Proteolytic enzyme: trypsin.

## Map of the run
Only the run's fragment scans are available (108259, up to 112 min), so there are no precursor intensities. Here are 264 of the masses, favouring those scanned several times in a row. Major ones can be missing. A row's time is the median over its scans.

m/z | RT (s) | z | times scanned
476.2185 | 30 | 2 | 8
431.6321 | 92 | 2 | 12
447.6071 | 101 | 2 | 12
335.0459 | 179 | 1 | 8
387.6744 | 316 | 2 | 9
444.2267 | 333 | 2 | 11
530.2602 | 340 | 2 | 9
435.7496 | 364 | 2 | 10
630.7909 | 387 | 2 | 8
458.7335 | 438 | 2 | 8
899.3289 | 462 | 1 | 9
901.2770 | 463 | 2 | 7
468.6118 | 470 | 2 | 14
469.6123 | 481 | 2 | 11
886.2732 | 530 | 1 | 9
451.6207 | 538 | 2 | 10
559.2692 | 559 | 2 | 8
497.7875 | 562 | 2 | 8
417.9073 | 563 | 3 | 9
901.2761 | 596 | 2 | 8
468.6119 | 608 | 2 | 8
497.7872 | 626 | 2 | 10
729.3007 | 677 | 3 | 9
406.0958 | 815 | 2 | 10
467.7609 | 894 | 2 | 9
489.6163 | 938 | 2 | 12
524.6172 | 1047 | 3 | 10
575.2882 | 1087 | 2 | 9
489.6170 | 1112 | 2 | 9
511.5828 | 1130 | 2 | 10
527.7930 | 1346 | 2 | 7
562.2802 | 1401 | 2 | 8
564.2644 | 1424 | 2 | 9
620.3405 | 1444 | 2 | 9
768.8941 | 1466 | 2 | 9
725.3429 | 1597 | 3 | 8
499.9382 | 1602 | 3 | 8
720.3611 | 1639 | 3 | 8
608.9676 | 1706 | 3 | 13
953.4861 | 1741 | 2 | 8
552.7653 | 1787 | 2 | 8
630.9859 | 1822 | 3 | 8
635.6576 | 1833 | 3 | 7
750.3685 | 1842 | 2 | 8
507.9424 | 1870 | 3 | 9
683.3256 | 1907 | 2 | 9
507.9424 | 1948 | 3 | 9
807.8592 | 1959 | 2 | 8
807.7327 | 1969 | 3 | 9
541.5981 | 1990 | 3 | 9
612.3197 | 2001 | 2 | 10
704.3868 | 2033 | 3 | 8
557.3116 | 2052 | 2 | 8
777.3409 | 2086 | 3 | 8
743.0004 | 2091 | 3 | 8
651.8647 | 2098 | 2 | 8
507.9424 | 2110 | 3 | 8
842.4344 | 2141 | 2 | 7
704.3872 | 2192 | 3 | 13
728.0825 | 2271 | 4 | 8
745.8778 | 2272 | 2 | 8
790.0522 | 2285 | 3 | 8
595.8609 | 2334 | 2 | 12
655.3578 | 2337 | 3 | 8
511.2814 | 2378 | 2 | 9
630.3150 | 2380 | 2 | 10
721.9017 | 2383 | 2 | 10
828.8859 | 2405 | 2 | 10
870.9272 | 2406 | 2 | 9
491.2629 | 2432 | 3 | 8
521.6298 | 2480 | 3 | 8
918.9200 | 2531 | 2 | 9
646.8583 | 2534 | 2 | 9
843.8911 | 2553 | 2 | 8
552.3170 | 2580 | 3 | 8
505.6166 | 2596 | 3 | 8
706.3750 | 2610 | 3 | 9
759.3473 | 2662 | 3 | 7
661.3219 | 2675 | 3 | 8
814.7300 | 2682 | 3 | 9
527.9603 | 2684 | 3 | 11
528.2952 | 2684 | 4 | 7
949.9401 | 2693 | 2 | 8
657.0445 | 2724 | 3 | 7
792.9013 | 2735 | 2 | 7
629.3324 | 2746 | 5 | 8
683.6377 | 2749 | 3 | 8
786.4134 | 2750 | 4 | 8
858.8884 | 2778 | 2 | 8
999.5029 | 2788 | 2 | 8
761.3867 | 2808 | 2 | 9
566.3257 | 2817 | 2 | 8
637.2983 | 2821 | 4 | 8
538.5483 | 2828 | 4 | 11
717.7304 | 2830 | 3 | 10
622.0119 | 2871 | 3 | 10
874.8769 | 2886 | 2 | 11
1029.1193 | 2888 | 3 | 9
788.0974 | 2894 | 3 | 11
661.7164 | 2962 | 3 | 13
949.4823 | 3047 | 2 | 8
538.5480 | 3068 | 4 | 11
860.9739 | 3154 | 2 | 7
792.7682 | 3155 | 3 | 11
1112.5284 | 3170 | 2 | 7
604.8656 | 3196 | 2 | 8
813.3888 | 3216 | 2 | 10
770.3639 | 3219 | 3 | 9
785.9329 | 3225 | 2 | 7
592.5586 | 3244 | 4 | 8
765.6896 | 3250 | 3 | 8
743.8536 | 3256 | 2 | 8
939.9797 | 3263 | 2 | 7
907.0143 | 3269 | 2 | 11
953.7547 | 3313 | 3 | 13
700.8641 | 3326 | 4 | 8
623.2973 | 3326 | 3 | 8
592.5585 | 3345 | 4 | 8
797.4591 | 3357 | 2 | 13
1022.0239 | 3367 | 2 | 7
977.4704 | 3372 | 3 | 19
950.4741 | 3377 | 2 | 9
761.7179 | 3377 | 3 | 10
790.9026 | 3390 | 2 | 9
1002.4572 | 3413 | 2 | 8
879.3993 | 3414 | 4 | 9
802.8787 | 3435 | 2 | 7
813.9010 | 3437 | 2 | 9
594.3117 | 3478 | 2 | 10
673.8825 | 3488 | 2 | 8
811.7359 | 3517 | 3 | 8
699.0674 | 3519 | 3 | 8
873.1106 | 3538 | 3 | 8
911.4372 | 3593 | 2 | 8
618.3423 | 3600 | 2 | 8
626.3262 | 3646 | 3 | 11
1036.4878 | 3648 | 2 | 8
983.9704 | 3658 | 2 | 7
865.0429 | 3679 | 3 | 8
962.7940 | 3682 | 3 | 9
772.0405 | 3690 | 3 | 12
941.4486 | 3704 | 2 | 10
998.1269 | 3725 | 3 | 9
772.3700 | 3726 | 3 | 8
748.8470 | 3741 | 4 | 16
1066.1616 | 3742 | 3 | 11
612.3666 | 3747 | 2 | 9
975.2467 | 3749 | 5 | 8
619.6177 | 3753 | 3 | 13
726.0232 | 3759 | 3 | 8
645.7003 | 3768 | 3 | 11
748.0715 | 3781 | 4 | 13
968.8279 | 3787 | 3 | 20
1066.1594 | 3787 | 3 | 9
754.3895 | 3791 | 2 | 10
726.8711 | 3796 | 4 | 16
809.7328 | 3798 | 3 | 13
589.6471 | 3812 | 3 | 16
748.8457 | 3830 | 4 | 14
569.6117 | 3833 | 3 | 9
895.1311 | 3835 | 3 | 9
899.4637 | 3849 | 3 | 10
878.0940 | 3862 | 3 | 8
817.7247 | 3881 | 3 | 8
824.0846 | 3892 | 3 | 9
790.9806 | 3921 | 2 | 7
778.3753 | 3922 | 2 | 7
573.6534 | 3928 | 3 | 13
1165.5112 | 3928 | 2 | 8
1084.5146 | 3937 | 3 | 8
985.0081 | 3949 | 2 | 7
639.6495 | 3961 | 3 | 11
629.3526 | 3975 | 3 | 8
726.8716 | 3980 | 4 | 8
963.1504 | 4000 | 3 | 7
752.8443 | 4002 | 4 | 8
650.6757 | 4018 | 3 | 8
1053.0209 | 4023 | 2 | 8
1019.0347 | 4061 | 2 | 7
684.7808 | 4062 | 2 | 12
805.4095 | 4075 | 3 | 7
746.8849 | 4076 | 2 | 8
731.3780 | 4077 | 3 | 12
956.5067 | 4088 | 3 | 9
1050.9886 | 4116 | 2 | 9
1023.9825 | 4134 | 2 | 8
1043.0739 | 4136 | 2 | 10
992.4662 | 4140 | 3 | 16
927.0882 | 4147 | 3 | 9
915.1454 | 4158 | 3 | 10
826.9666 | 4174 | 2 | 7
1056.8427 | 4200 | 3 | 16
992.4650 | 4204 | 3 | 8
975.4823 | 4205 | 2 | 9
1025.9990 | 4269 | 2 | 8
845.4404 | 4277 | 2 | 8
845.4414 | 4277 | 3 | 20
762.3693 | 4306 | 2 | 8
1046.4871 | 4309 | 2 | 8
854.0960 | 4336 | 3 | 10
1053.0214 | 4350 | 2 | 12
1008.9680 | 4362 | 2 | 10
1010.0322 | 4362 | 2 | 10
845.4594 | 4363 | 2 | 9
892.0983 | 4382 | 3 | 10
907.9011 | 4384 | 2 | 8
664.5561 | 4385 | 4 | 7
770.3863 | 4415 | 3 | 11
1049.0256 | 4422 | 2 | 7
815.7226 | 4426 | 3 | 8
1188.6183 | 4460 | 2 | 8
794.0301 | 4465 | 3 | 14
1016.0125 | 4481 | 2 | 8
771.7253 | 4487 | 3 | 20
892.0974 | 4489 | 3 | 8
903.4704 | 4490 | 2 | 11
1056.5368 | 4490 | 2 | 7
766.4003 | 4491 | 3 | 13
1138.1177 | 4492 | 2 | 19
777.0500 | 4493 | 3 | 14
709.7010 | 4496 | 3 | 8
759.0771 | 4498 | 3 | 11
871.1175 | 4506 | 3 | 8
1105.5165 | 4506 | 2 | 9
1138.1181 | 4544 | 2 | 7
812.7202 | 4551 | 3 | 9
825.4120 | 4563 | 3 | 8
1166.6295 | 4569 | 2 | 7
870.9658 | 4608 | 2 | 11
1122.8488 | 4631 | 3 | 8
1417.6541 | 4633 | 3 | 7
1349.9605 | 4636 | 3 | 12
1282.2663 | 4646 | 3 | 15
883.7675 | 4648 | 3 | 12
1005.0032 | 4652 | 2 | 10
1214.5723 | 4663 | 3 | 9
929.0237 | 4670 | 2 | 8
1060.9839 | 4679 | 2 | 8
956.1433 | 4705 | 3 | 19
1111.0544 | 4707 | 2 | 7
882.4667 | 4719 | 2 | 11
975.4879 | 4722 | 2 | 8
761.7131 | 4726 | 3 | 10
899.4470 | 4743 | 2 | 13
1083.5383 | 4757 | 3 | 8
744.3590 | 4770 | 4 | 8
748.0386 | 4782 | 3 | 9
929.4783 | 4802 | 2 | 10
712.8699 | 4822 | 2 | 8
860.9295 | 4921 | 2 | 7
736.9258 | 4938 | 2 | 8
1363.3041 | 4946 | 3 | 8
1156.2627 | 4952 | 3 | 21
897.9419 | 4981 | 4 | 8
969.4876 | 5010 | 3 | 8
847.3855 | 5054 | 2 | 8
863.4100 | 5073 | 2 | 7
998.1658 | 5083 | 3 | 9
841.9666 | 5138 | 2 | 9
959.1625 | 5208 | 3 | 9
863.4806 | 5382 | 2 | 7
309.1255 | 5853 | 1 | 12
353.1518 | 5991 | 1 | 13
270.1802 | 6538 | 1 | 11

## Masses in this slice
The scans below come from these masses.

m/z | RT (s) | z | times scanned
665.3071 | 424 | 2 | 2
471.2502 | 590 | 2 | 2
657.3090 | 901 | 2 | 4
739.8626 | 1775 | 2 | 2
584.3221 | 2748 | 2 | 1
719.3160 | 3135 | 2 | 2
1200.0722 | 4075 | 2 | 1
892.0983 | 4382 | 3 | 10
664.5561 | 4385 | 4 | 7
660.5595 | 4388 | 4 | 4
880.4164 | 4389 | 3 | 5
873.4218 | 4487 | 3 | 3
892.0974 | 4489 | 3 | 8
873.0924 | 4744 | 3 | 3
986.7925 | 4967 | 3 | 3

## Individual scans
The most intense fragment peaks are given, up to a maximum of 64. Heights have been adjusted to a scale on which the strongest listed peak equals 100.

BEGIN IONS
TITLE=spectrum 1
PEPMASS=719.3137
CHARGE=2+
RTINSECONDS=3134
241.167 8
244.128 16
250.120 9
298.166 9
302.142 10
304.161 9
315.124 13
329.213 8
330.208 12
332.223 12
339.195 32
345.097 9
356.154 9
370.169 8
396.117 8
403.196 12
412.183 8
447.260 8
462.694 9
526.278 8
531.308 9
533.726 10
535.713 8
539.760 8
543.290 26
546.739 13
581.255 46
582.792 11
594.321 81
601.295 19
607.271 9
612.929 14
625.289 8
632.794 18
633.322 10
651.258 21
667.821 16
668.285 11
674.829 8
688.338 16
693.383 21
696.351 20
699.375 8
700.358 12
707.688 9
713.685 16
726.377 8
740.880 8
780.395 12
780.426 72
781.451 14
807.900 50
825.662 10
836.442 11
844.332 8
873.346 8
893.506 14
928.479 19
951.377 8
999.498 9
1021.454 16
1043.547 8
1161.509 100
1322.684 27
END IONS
Peptide candidates:
1. EFPINWC[Carbamidomethyl]PSC[Carbamidomethyl]K - 55%
2. anything else - 45%
Peaks accounted for: 651.258 = y5, 951.377 = y7, 1161.509 = y9, 581.255 = y9(2+), 601.295 = b5, 356.154 = b3-H2O
Probably mixed in: AATIWYEKDADLSVFDGKK (3+), giving 244.128 = b3, 543.290 = b5, 594.321 = y5, 780.426 = y7, 893.506 = y8, 1322.684 = y12

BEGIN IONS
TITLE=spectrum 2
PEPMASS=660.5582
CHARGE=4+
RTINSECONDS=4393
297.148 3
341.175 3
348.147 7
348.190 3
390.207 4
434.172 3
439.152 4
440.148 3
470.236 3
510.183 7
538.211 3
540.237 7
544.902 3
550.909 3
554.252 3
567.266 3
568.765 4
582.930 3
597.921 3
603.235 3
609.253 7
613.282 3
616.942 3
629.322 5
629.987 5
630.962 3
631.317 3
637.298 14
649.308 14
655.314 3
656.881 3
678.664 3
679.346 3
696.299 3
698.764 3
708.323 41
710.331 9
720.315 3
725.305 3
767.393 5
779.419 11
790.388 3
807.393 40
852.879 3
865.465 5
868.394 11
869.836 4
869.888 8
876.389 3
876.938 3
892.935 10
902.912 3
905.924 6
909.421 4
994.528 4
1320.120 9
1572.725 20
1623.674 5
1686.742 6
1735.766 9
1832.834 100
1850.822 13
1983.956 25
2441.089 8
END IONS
Peptide candidates: no reliable match

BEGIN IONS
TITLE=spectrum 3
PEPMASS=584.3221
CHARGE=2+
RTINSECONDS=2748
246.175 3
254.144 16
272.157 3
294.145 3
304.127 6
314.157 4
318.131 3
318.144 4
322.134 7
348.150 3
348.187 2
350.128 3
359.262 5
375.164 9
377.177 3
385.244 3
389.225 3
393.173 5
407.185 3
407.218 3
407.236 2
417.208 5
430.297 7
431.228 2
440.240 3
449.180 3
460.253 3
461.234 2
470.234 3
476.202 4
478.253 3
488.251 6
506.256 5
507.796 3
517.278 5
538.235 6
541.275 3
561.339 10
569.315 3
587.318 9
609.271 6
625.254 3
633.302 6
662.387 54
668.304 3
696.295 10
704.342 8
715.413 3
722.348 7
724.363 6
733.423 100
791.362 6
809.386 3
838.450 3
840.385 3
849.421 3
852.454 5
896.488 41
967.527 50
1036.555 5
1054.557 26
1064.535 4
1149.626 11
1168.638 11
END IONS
Peptide candidates:
1. LSAYATMALVK - 99%
Peaks accounted for: 359.262 = y3, 430.297 = y4, 561.339 = y5, 662.387 = y6, 733.423 = y7, 896.488 = y8, 967.527 = y9, 1054.557 = y10, 272.157 = b3, 506.256 = b5, 809.386 = b8, 715.413 = y7-H2O, 440.240 = y8-NH3(2+), 1036.555 = y10-H2O, 254.144 = b3-H2O, 417.208 = b4-H2O, 488.251 = b5-H2O, 791.362 = b8-H2O, 393.173 = int SAYA

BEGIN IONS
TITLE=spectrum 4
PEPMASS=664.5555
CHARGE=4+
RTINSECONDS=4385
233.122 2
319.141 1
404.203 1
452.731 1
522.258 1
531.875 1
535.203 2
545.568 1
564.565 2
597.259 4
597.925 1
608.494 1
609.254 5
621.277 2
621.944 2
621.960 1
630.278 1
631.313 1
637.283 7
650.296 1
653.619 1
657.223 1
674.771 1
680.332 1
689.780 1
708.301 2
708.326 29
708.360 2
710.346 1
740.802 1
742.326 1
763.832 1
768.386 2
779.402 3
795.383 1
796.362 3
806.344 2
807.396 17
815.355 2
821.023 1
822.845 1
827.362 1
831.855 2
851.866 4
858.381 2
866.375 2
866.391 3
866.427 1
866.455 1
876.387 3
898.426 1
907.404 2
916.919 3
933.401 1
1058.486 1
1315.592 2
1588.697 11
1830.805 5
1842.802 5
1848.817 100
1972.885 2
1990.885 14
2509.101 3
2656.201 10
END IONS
Peptide candidates:
1. VVHGEDAVPYSWPWQVSLQYEK with a calcium ion in place of two protons (+37.947 Da); the site is not settled - 40%
2. anything else - 60%
Peaks accounted for: 1315.592 = y10, 1588.697 = y12, 876.387 = y13(2+), 1848.817 = y14, 708.326 = b7, 807.396 = b8, 404.203 = b8(2+), 452.731 = b9(2+), 2509.101 = b21, 1830.805 = y14-H2O, 680.332 = a7, 779.402 = a8

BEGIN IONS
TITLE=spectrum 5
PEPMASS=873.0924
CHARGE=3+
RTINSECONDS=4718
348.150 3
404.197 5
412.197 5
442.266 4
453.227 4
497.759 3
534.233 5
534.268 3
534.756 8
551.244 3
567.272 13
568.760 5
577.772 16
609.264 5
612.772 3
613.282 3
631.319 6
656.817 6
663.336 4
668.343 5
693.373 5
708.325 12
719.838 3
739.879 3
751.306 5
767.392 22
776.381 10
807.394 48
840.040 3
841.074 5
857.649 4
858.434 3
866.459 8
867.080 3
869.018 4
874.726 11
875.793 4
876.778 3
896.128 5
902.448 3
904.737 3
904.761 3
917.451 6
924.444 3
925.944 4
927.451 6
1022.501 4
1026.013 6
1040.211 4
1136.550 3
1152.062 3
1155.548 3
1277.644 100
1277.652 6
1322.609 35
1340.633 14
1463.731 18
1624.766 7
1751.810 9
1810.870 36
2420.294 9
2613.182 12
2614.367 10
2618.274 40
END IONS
Peptide candidates:
1. VVHGEDAVPYSWPWQVSLQYEK - 90%
Peaks accounted for: 567.272 = y4, 767.392 = y6, 866.459 = y7, 497.759 = y8(2+), 1277.652 = y10, 1463.731 = y11, 1810.870 = y14, 708.325 = b7, 807.394 = b8, 404.197 = b8(2+), 534.268 = b10(2+), 577.772 = b11(2+), 1340.633 = b12, 1751.810 = b15, 925.944 = b16(2+), 1026.013 = b18(2+), 663.336 = y5-NH3, 1136.550 = b11-H2O, 1322.609 = b12-H2O, 917.451 = b16-NH3(2+), 867.080 = p-H2O(3+), 412.197 = int PWQ, 534.233 = int PYSW

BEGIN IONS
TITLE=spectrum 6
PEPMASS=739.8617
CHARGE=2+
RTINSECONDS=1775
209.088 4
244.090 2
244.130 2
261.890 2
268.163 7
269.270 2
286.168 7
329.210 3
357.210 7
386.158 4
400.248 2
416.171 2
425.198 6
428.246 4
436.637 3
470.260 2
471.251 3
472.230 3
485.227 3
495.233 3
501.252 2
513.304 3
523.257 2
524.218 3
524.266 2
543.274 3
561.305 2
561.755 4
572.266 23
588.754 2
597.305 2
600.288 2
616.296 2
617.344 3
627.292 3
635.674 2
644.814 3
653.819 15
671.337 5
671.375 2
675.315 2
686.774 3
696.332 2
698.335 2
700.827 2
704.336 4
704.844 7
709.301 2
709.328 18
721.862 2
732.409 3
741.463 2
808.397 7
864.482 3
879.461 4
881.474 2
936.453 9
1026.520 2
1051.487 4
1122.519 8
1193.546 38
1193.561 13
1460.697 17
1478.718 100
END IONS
Peptide candidates:
1. ATLAADQVHFYDK - 99%
Peaks accounted for: 425.198 = y3, 572.266 = y4, 709.328 = y5, 808.397 = y6, 936.453 = y7, 1051.487 = y8, 1122.519 = y9, 561.755 = y9(2+), 1193.561 = y10, 653.819 = y11(2+), 704.336 = y12(2+), 357.210 = b4, 428.246 = b5, 543.274 = b6, 671.337 = b7, 244.130 = y2-H2O, 644.814 = y11-H2O(2+), 268.163 = b3-H2O, 600.288 = b11-H2O(2+), 1478.718 = p

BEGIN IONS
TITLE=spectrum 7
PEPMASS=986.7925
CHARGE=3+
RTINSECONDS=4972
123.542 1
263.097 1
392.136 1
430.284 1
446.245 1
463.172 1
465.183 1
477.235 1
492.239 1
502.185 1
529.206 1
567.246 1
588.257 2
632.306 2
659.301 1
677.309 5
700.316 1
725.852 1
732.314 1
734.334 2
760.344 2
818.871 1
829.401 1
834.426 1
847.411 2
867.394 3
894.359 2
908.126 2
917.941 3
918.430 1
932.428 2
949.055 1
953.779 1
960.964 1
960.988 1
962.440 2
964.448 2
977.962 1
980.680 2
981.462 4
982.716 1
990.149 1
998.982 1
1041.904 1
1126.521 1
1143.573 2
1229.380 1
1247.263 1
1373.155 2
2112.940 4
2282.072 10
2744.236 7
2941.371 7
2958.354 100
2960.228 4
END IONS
Peptide candidates:
1. TLFDEAGLDYPTADWTWDDVTEAAKK - 90%
Peaks accounted for: 632.306 = y11(2+), 998.982 = y17(2+), 2282.072 = y20, 2744.236 = y24, 477.235 = b4, 677.309 = b6, 734.334 = b7, 847.411 = b8, 962.440 = b9, 588.257 = b5-H2O, 659.301 = b6-H2O, 829.401 = b8-H2O, 2958.354 = p

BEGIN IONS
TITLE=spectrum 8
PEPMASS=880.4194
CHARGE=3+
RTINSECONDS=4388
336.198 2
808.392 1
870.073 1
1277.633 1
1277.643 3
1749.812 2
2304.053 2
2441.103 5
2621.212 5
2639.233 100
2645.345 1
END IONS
Peptide candidates:
1. VVHGEDAVPYSWPWQVSLQYEK with a sodium ion in place of a proton (+21.982 Da) (unlocalised) - 40%
2. anything else - 60%
Peaks accounted for: 1277.643 = y10, 2304.053 = y19, 2441.103 = y20, 336.198 = b3

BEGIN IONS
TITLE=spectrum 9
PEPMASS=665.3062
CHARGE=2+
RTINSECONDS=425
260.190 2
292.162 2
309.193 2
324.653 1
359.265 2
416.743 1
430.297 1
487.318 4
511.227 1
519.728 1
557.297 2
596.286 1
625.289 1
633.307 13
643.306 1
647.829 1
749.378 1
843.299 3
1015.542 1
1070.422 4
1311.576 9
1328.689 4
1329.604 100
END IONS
Peptide candidates:
1. KYC[Carbamidomethyl]EM[Oxidation]DGAVIK - 90%
Peaks accounted for: 359.265 = y3, 430.297 = y4, 487.318 = y5, 749.378 = y7, 519.728 = y9(2+), 292.162 = b2, 843.299 = b6, 1070.422 = b9, 633.307 = p-CH4SO(2+), 1329.604 = p

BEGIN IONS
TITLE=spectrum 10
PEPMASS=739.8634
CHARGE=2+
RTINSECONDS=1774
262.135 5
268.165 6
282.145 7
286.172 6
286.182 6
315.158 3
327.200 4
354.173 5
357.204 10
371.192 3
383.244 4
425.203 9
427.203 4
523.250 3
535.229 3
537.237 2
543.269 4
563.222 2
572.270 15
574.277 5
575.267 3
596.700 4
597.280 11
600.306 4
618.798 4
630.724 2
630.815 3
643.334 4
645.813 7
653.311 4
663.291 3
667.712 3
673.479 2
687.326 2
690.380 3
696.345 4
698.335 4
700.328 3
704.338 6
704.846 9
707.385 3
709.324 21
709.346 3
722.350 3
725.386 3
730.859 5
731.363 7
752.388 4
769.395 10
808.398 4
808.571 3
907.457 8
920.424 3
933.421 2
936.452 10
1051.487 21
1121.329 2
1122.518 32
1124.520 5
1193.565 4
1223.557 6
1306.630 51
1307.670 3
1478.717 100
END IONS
The same precursor as scan 6 and at about the same time. The peaks in common include scan 6's y4, y5, y6, y7, y8, y9, y10 and y12(2+).
Peptide candidates:
1. ATLAADQVHFYDK - 99%
Peaks accounted for: 262.135 = y2, 425.203 = y3, 572.270 = y4, 709.324 = y5, 808.398 = y6, 936.452 = y7, 1051.487 = y8, 1122.518 = y9, 1193.565 = y10, 597.280 = y10(2+), 1306.630 = y11, 704.338 = y12(2+), 286.172 = b3, 357.204 = b4, 543.269 = b6, 907.457 = b9, 268.165 = b3-H2O, 653.311 = b7-H2O, 752.388 = b8-H2O, 600.306 = b11-H2O(2+), 730.859 = p-H2O(2+), 731.363 = p-NH3(2+), 1478.717 = p, 371.192 = int LAAD, 563.222 = int HFYD

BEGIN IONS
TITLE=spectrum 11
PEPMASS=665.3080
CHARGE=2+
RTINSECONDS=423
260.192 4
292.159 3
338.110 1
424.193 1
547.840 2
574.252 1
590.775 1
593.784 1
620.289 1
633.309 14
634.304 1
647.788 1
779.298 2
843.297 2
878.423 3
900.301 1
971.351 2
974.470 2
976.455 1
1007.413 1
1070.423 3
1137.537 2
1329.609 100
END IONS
The same precursor as scan 9 and at about the same time. Shared peaks include that scan's b2, b6 and b9.
Peptide candidates:
1. KYC[Carbamidomethyl]EM[Oxidation]DGAVIK - 90%
Peaks accounted for: 260.192 = y2, 878.423 = y8, 292.159 = b2, 843.297 = b6, 971.351 = b8, 1070.423 = b9, 779.298 = b6-CH4SO, 424.193 = a3, 633.309 = p-CH4SO(2+), 1329.609 = p

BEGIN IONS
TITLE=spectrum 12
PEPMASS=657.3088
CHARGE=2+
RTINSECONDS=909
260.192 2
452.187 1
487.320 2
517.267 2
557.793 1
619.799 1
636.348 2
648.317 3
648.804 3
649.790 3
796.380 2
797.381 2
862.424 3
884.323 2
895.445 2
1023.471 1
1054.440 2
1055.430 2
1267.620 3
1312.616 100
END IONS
Compared with scan 11, this peptide measures about 16.00 Da lighter. Recurring here: scan 11's y2. Shifted by that mass: scan 11's b9 to 1054.440, y8 to 862.424.
Peptide candidates:
1. KYC[Carbamidomethyl]EMDGAVIK - 90%
Peaks accounted for: 260.192 = y2, 487.320 = y5, 862.424 = y8, 452.187 = b3, 884.323 = b7, 1054.440 = b9, 648.317 = p-H2O(2+), 648.804 = p-NH3(2+)

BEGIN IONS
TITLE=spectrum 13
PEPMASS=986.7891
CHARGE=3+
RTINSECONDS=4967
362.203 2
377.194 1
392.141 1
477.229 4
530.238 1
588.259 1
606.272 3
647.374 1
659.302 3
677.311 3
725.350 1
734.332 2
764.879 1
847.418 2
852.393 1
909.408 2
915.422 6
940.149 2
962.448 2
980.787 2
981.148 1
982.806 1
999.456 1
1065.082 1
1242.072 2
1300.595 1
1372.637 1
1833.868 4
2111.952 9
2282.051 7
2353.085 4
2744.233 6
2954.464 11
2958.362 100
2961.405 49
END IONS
The same precursor as scan 7 and at about the same time. Recurring here: scan 7's b4, b6, b7, b8, b9, y20 and y24.
Peptide candidates:
1. TLFDEAGLDYPTADWTWDDVTEAAKK - 90%
Peaks accounted for: 647.374 = y6, 725.350 = y12(2+), 1833.868 = y16, 2111.952 = y18, 2282.051 = y20, 2353.085 = y21, 2744.233 = y24, 1372.637 = y24(2+), 362.203 = b3, 477.229 = b4, 606.272 = b5, 677.311 = b6, 734.332 = b7, 847.418 = b8, 962.448 = b9, 588.259 = b5-H2O, 659.302 = b6-H2O, 980.787 = p-H2O(3+), 2958.362 = p, 392.141 = int FDE

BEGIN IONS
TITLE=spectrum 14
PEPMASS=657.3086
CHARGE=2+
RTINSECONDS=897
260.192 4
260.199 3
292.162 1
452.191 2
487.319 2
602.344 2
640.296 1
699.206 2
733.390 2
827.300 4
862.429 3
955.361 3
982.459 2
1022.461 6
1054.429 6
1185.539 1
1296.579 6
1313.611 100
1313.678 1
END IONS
Same precursor as scan 12 and at about the same time. Recurring here: that scan's b3, b9, y2, y5 and y8.
Peptide candidates:
1. KYC[Carbamidomethyl]EMDGAVIK - 99%
Peaks accounted for: 260.199 = y2, 487.319 = y5, 602.344 = y6, 733.390 = y7, 862.429 = y8, 1022.461 = y9, 1185.539 = y10, 292.162 = b2, 452.191 = b3, 827.300 = b6, 955.361 = b8, 1054.429 = b9, 1313.611 = p

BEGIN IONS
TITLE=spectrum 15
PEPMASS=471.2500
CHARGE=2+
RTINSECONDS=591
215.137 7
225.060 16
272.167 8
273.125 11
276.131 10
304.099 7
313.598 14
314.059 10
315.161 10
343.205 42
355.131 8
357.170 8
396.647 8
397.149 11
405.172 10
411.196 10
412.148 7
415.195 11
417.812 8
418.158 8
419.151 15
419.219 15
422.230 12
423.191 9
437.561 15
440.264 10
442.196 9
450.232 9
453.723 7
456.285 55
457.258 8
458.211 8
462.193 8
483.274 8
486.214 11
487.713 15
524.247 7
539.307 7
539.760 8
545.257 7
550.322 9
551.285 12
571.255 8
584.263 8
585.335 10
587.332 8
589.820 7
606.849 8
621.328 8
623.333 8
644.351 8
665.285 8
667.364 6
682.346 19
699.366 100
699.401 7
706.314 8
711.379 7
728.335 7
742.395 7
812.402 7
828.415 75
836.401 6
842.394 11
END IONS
Peptide candidates:
1. IENEIAPR - 99%
Peaks accounted for: 272.167 = y2, 343.205 = y3, 456.285 = y4, 585.335 = y5, 699.366 = y6, 828.415 = y7, 357.170 = b3, 486.214 = b4, 682.346 = y6-NH3, 215.137 = a2

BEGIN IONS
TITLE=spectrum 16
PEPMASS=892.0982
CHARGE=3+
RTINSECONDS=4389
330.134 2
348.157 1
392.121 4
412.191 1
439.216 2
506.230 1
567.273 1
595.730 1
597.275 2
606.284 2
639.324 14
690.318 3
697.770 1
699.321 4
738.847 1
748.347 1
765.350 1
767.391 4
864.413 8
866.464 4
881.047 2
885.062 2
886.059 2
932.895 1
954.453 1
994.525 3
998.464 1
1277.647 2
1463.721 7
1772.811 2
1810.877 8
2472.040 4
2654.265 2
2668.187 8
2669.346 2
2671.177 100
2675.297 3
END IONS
Peptide candidates:
1. [Carbamidomethyl]-VVHGEDAVPYSWPWQVSLQYEK - 25%
2. VVH[Carbamidomethyl]GEDAVPYSWPWQVSLQYEK - 5%
3. anything else - 70%
Too few site-determining ions to place the modification firmly.
Fragments explained for the first candidate: 439.216 = y3, 567.273 = y4, 767.391 = y6, 866.464 = y7, 994.525 = y8, 1277.647 = y10, 639.324 = y10(2+), 1463.721 = y11, 1810.877 = y14, 765.350 = b7, 864.413 = b8, 606.284 = b11(2+), 699.321 = b12(2+), 954.453 = b16(2+), 597.275 = b11-H2O(2+), 690.318 = b12-H2O(2+), 738.847 = b13-H2O(2+)

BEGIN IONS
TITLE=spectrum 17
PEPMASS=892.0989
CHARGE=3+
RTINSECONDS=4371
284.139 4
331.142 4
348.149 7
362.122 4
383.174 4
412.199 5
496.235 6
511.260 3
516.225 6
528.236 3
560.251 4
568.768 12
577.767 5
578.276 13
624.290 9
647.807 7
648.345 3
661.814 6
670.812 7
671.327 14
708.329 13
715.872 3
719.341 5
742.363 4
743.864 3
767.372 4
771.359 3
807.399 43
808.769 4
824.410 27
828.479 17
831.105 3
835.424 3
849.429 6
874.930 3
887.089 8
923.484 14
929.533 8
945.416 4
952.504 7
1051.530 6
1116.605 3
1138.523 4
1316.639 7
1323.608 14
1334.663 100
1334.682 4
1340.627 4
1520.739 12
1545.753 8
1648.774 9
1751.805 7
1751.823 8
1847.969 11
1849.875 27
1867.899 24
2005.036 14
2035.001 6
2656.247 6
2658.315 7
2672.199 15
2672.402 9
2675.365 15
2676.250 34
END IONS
Peptide candidates:
1. VVHGEDAVPYSWPWQVSLQYE[Carbamidomethyl]K - 35%
2. anything else - 65%
Peaks accounted for: 496.235 = y3, 624.290 = y4, 824.410 = y6, 923.484 = y7, 1051.530 = y8, 1334.682 = y10, 1520.739 = y11, 1867.899 = y14, 708.329 = b7, 807.399 = b8, 577.767 = b11(2+), 1340.627 = b12, 670.812 = b12(2+), 719.341 = b13(2+), 1751.823 = b15, 1316.639 = y10-H2O, 1849.875 = y14-H2O, 568.768 = b11-H2O(2+), 661.814 = b12-H2O(2+), 412.199 = int PWQ

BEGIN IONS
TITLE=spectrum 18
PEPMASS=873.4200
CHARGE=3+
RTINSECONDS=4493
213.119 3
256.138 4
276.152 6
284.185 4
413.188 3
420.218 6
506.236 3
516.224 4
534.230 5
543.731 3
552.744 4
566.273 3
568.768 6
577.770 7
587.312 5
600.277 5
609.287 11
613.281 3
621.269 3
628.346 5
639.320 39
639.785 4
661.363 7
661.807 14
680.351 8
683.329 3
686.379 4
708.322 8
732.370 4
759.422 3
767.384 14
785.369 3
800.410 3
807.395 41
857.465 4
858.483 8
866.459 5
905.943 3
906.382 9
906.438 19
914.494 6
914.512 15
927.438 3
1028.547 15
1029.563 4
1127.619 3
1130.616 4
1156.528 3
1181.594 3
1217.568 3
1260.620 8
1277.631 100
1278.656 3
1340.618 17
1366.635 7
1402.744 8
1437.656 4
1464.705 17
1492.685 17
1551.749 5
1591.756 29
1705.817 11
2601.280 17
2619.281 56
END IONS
Peptide candidates:
1. VVHGEDAVPYSWPWQVSLQYEK with an M+1 precursor - 85%
2. anything else - 15%
Peaks accounted for: 276.152 = y2, 680.351 = y5, 767.384 = y6, 866.459 = y7, 1277.631 = y10, 639.320 = y10(2+), 732.370 = y11(2+), 905.943 = y14(2+), 708.322 = b7, 807.395 = b8, 577.770 = b11(2+), 1340.618 = b12, 1437.656 = b13, 1260.620 = y10-NH3, 568.768 = b11-H2O(2+), 661.807 = b12-H2O(2+), 534.230 = int PYSW, 906.438 = y14(2+) isotope

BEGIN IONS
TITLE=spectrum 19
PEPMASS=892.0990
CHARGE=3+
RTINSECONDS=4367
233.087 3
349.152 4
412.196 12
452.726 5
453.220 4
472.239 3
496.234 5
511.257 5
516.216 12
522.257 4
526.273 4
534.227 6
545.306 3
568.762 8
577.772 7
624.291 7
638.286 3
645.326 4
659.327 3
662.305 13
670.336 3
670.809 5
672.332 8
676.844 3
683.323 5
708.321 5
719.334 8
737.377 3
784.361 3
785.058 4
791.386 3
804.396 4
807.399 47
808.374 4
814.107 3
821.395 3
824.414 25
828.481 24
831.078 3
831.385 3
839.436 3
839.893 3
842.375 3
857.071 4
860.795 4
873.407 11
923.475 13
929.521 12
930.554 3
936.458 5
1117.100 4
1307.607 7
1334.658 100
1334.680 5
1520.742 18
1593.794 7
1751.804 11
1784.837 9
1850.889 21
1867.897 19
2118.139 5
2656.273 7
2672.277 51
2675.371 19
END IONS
Compared with scan 5, this peptide measures about 57.02 Da heavier. The peaks in common include that scan's b7, b8, b11(2+) and b15. Shifted by that mass, divided by the ion's charge: that scan's y4 to 624.291, y6 to 824.414, y7 to 923.475, y8(2+) to 526.273, y10 to 1334.680.
Peptide candidates:
1. VVHGEDAVPYSWPWQVSLQYE[Carbamidomethyl]K - 70%
2. anything else - 30%
Peaks accounted for: 496.234 = y3, 624.291 = y4, 737.377 = y5, 824.414 = y6, 923.475 = y7, 526.273 = y8(2+), 1334.680 = y10, 1520.742 = y11, 804.396 = y12(2+), 1867.897 = y14, 522.257 = b5, 708.321 = b7, 807.399 = b8, 452.726 = b9(2+), 577.772 = b11(2+), 670.809 = b12(2+), 719.334 = b13(2+), 1751.804 = b15, 1850.889 = b16, 659.327 = y10-NH3(2+), 568.762 = b11-H2O(2+), 412.196 = int PWQ, 534.227 = int PYSW

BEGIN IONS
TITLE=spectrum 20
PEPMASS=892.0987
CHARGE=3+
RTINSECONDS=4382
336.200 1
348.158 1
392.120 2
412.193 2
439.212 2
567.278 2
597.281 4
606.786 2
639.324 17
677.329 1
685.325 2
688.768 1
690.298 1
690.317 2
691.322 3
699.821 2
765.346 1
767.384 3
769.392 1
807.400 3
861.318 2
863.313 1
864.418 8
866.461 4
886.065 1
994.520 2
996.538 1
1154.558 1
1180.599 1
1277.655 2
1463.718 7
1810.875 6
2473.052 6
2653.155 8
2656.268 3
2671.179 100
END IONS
Peptide candidates:
1. [Carbamidomethyl]-VVHGEDAVPYSWPWQVSLQYEK - 40%
2. VVHGED[Carbamidomethyl]AVPYSWPWQVSLQYEK - 15%
3. VVHGE[Carbamidomethyl]DAVPYSWPWQVSLQYEK - 15%
4. anything else - 30%
Too few site-determining ions to place the modification firmly.
Fragments explained for the first candidate: 439.212 = y3, 567.278 = y4, 767.384 = y6, 866.461 = y7, 994.520 = y8, 1180.599 = y9, 1277.655 = y10, 639.324 = y10(2+), 1463.718 = y11, 1810.875 = y14, 765.346 = b7, 864.418 = b8, 597.281 = b11-H2O(2+), 690.317 = b12-H2O(2+), 412.193 = int PWQ

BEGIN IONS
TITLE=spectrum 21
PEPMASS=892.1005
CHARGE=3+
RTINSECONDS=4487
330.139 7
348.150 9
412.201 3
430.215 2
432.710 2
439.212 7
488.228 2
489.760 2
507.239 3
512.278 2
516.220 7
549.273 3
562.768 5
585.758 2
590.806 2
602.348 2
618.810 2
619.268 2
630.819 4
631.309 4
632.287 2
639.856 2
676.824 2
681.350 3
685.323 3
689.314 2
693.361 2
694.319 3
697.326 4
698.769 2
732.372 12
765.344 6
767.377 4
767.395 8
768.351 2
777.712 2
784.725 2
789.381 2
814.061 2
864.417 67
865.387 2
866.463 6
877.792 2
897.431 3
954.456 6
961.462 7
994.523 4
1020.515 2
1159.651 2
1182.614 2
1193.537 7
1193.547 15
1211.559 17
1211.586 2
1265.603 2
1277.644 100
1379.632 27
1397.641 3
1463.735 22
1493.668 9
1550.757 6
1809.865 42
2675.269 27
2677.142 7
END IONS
Peptide candidates:
1. [Carbamidomethyl]-VVHGEDAVPYSWPWQVSLQYEK - 25%
2. VVH[Carbamidomethyl]GEDAVPYSWPWQVSLQYEK - 25%
3. VVHGED[Carbamidomethyl]AVPYSWPWQVSLQYEK - 5%
4. VVHGE[Carbamidomethyl]DAVPYSWPWQVSLQYEK - 5%
5. anything else - 40%
Too few site-determining ions to place the modification firmly.
Fragments explained for the first candidate: 439.212 = y3, 767.395 = y6, 866.463 = y7, 994.523 = y8, 590.806 = y9(2+), 1277.644 = y10, 1463.735 = y11, 732.372 = y11(2+), 1550.757 = y12, 694.319 = b6, 765.344 = b7, 864.417 = b8, 432.710 = b8(2+), 961.462 = b9, 562.768 = b10(2+), 1211.559 = b11, 1397.641 = b12, 954.456 = b16(2+), 549.273 = y4-H2O, 630.819 = y10-NH3(2+), 767.377 = y12-NH3(2+), 897.431 = y14-NH3(2+), 1193.547 = b11-H2O, 1379.632 = b12-H2O

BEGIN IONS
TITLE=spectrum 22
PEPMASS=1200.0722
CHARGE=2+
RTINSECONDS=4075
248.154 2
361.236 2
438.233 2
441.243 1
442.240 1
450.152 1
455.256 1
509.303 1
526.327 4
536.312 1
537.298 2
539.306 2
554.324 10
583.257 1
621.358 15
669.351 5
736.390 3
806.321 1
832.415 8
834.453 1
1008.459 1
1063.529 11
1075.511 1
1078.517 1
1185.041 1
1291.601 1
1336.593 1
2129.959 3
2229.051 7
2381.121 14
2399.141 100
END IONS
Peptide candidates:
1. GIVNGIDYNEFNPETDPYITK - 99%
Peaks accounted for: 361.236 = y3, 621.358 = y5, 736.390 = y6, 1063.529 = y9, 1008.459 = y17(2+), 2129.959 = y18, 2229.051 = y19, 441.243 = b5, 554.324 = b6, 669.351 = b7, 832.415 = b8, 1075.511 = b10, 1336.593 = b12, 536.312 = b6-H2O, 537.298 = b6-NH3, 2399.141 = p

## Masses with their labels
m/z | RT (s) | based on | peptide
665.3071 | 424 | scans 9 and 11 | KYC[Carbamidomethyl]EM[Oxidation]DGAVIK
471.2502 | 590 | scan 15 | IENEIAPR
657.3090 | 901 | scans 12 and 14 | KYC[Carbamidomethyl]EMDGAVIK
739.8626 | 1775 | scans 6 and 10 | ATLAADQVHFYDK
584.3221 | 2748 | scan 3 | LSAYATMALVK
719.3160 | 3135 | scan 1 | EFPINWC[Carbamidomethyl]PSC[Carbamidomethyl]K (uncertain)
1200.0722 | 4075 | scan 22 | GIVNGIDYNEFNPETDPYITK
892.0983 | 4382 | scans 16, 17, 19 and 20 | VVHGEDAVPYSWPWQVSLQYE[Carbamidomethyl]K (uncertain)
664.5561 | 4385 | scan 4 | VVHGEDAVPYSWPWQVSLQYEK plus a calcium ion in place of two protons (+37.947 Da), site not determined (only a guess)
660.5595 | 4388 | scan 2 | unlabelled
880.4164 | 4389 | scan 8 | VVHGEDAVPYSWPWQVSLQYEK + a sodium ion in place of a proton (+21.982 Da) (site open) (only a guess)
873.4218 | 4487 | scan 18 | VVHGEDAVPYSWPWQVSLQYEK with an M+1 precursor
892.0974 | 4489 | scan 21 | [Carbamidomethyl]-VVHGEDAVPYSWPWQVSLQYEK (only a guess)
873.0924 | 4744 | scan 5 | VVHGEDAVPYSWPWQVSLQYEK
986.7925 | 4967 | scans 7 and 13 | TLFDEAGLDYPTADWTWDDVTEAAKK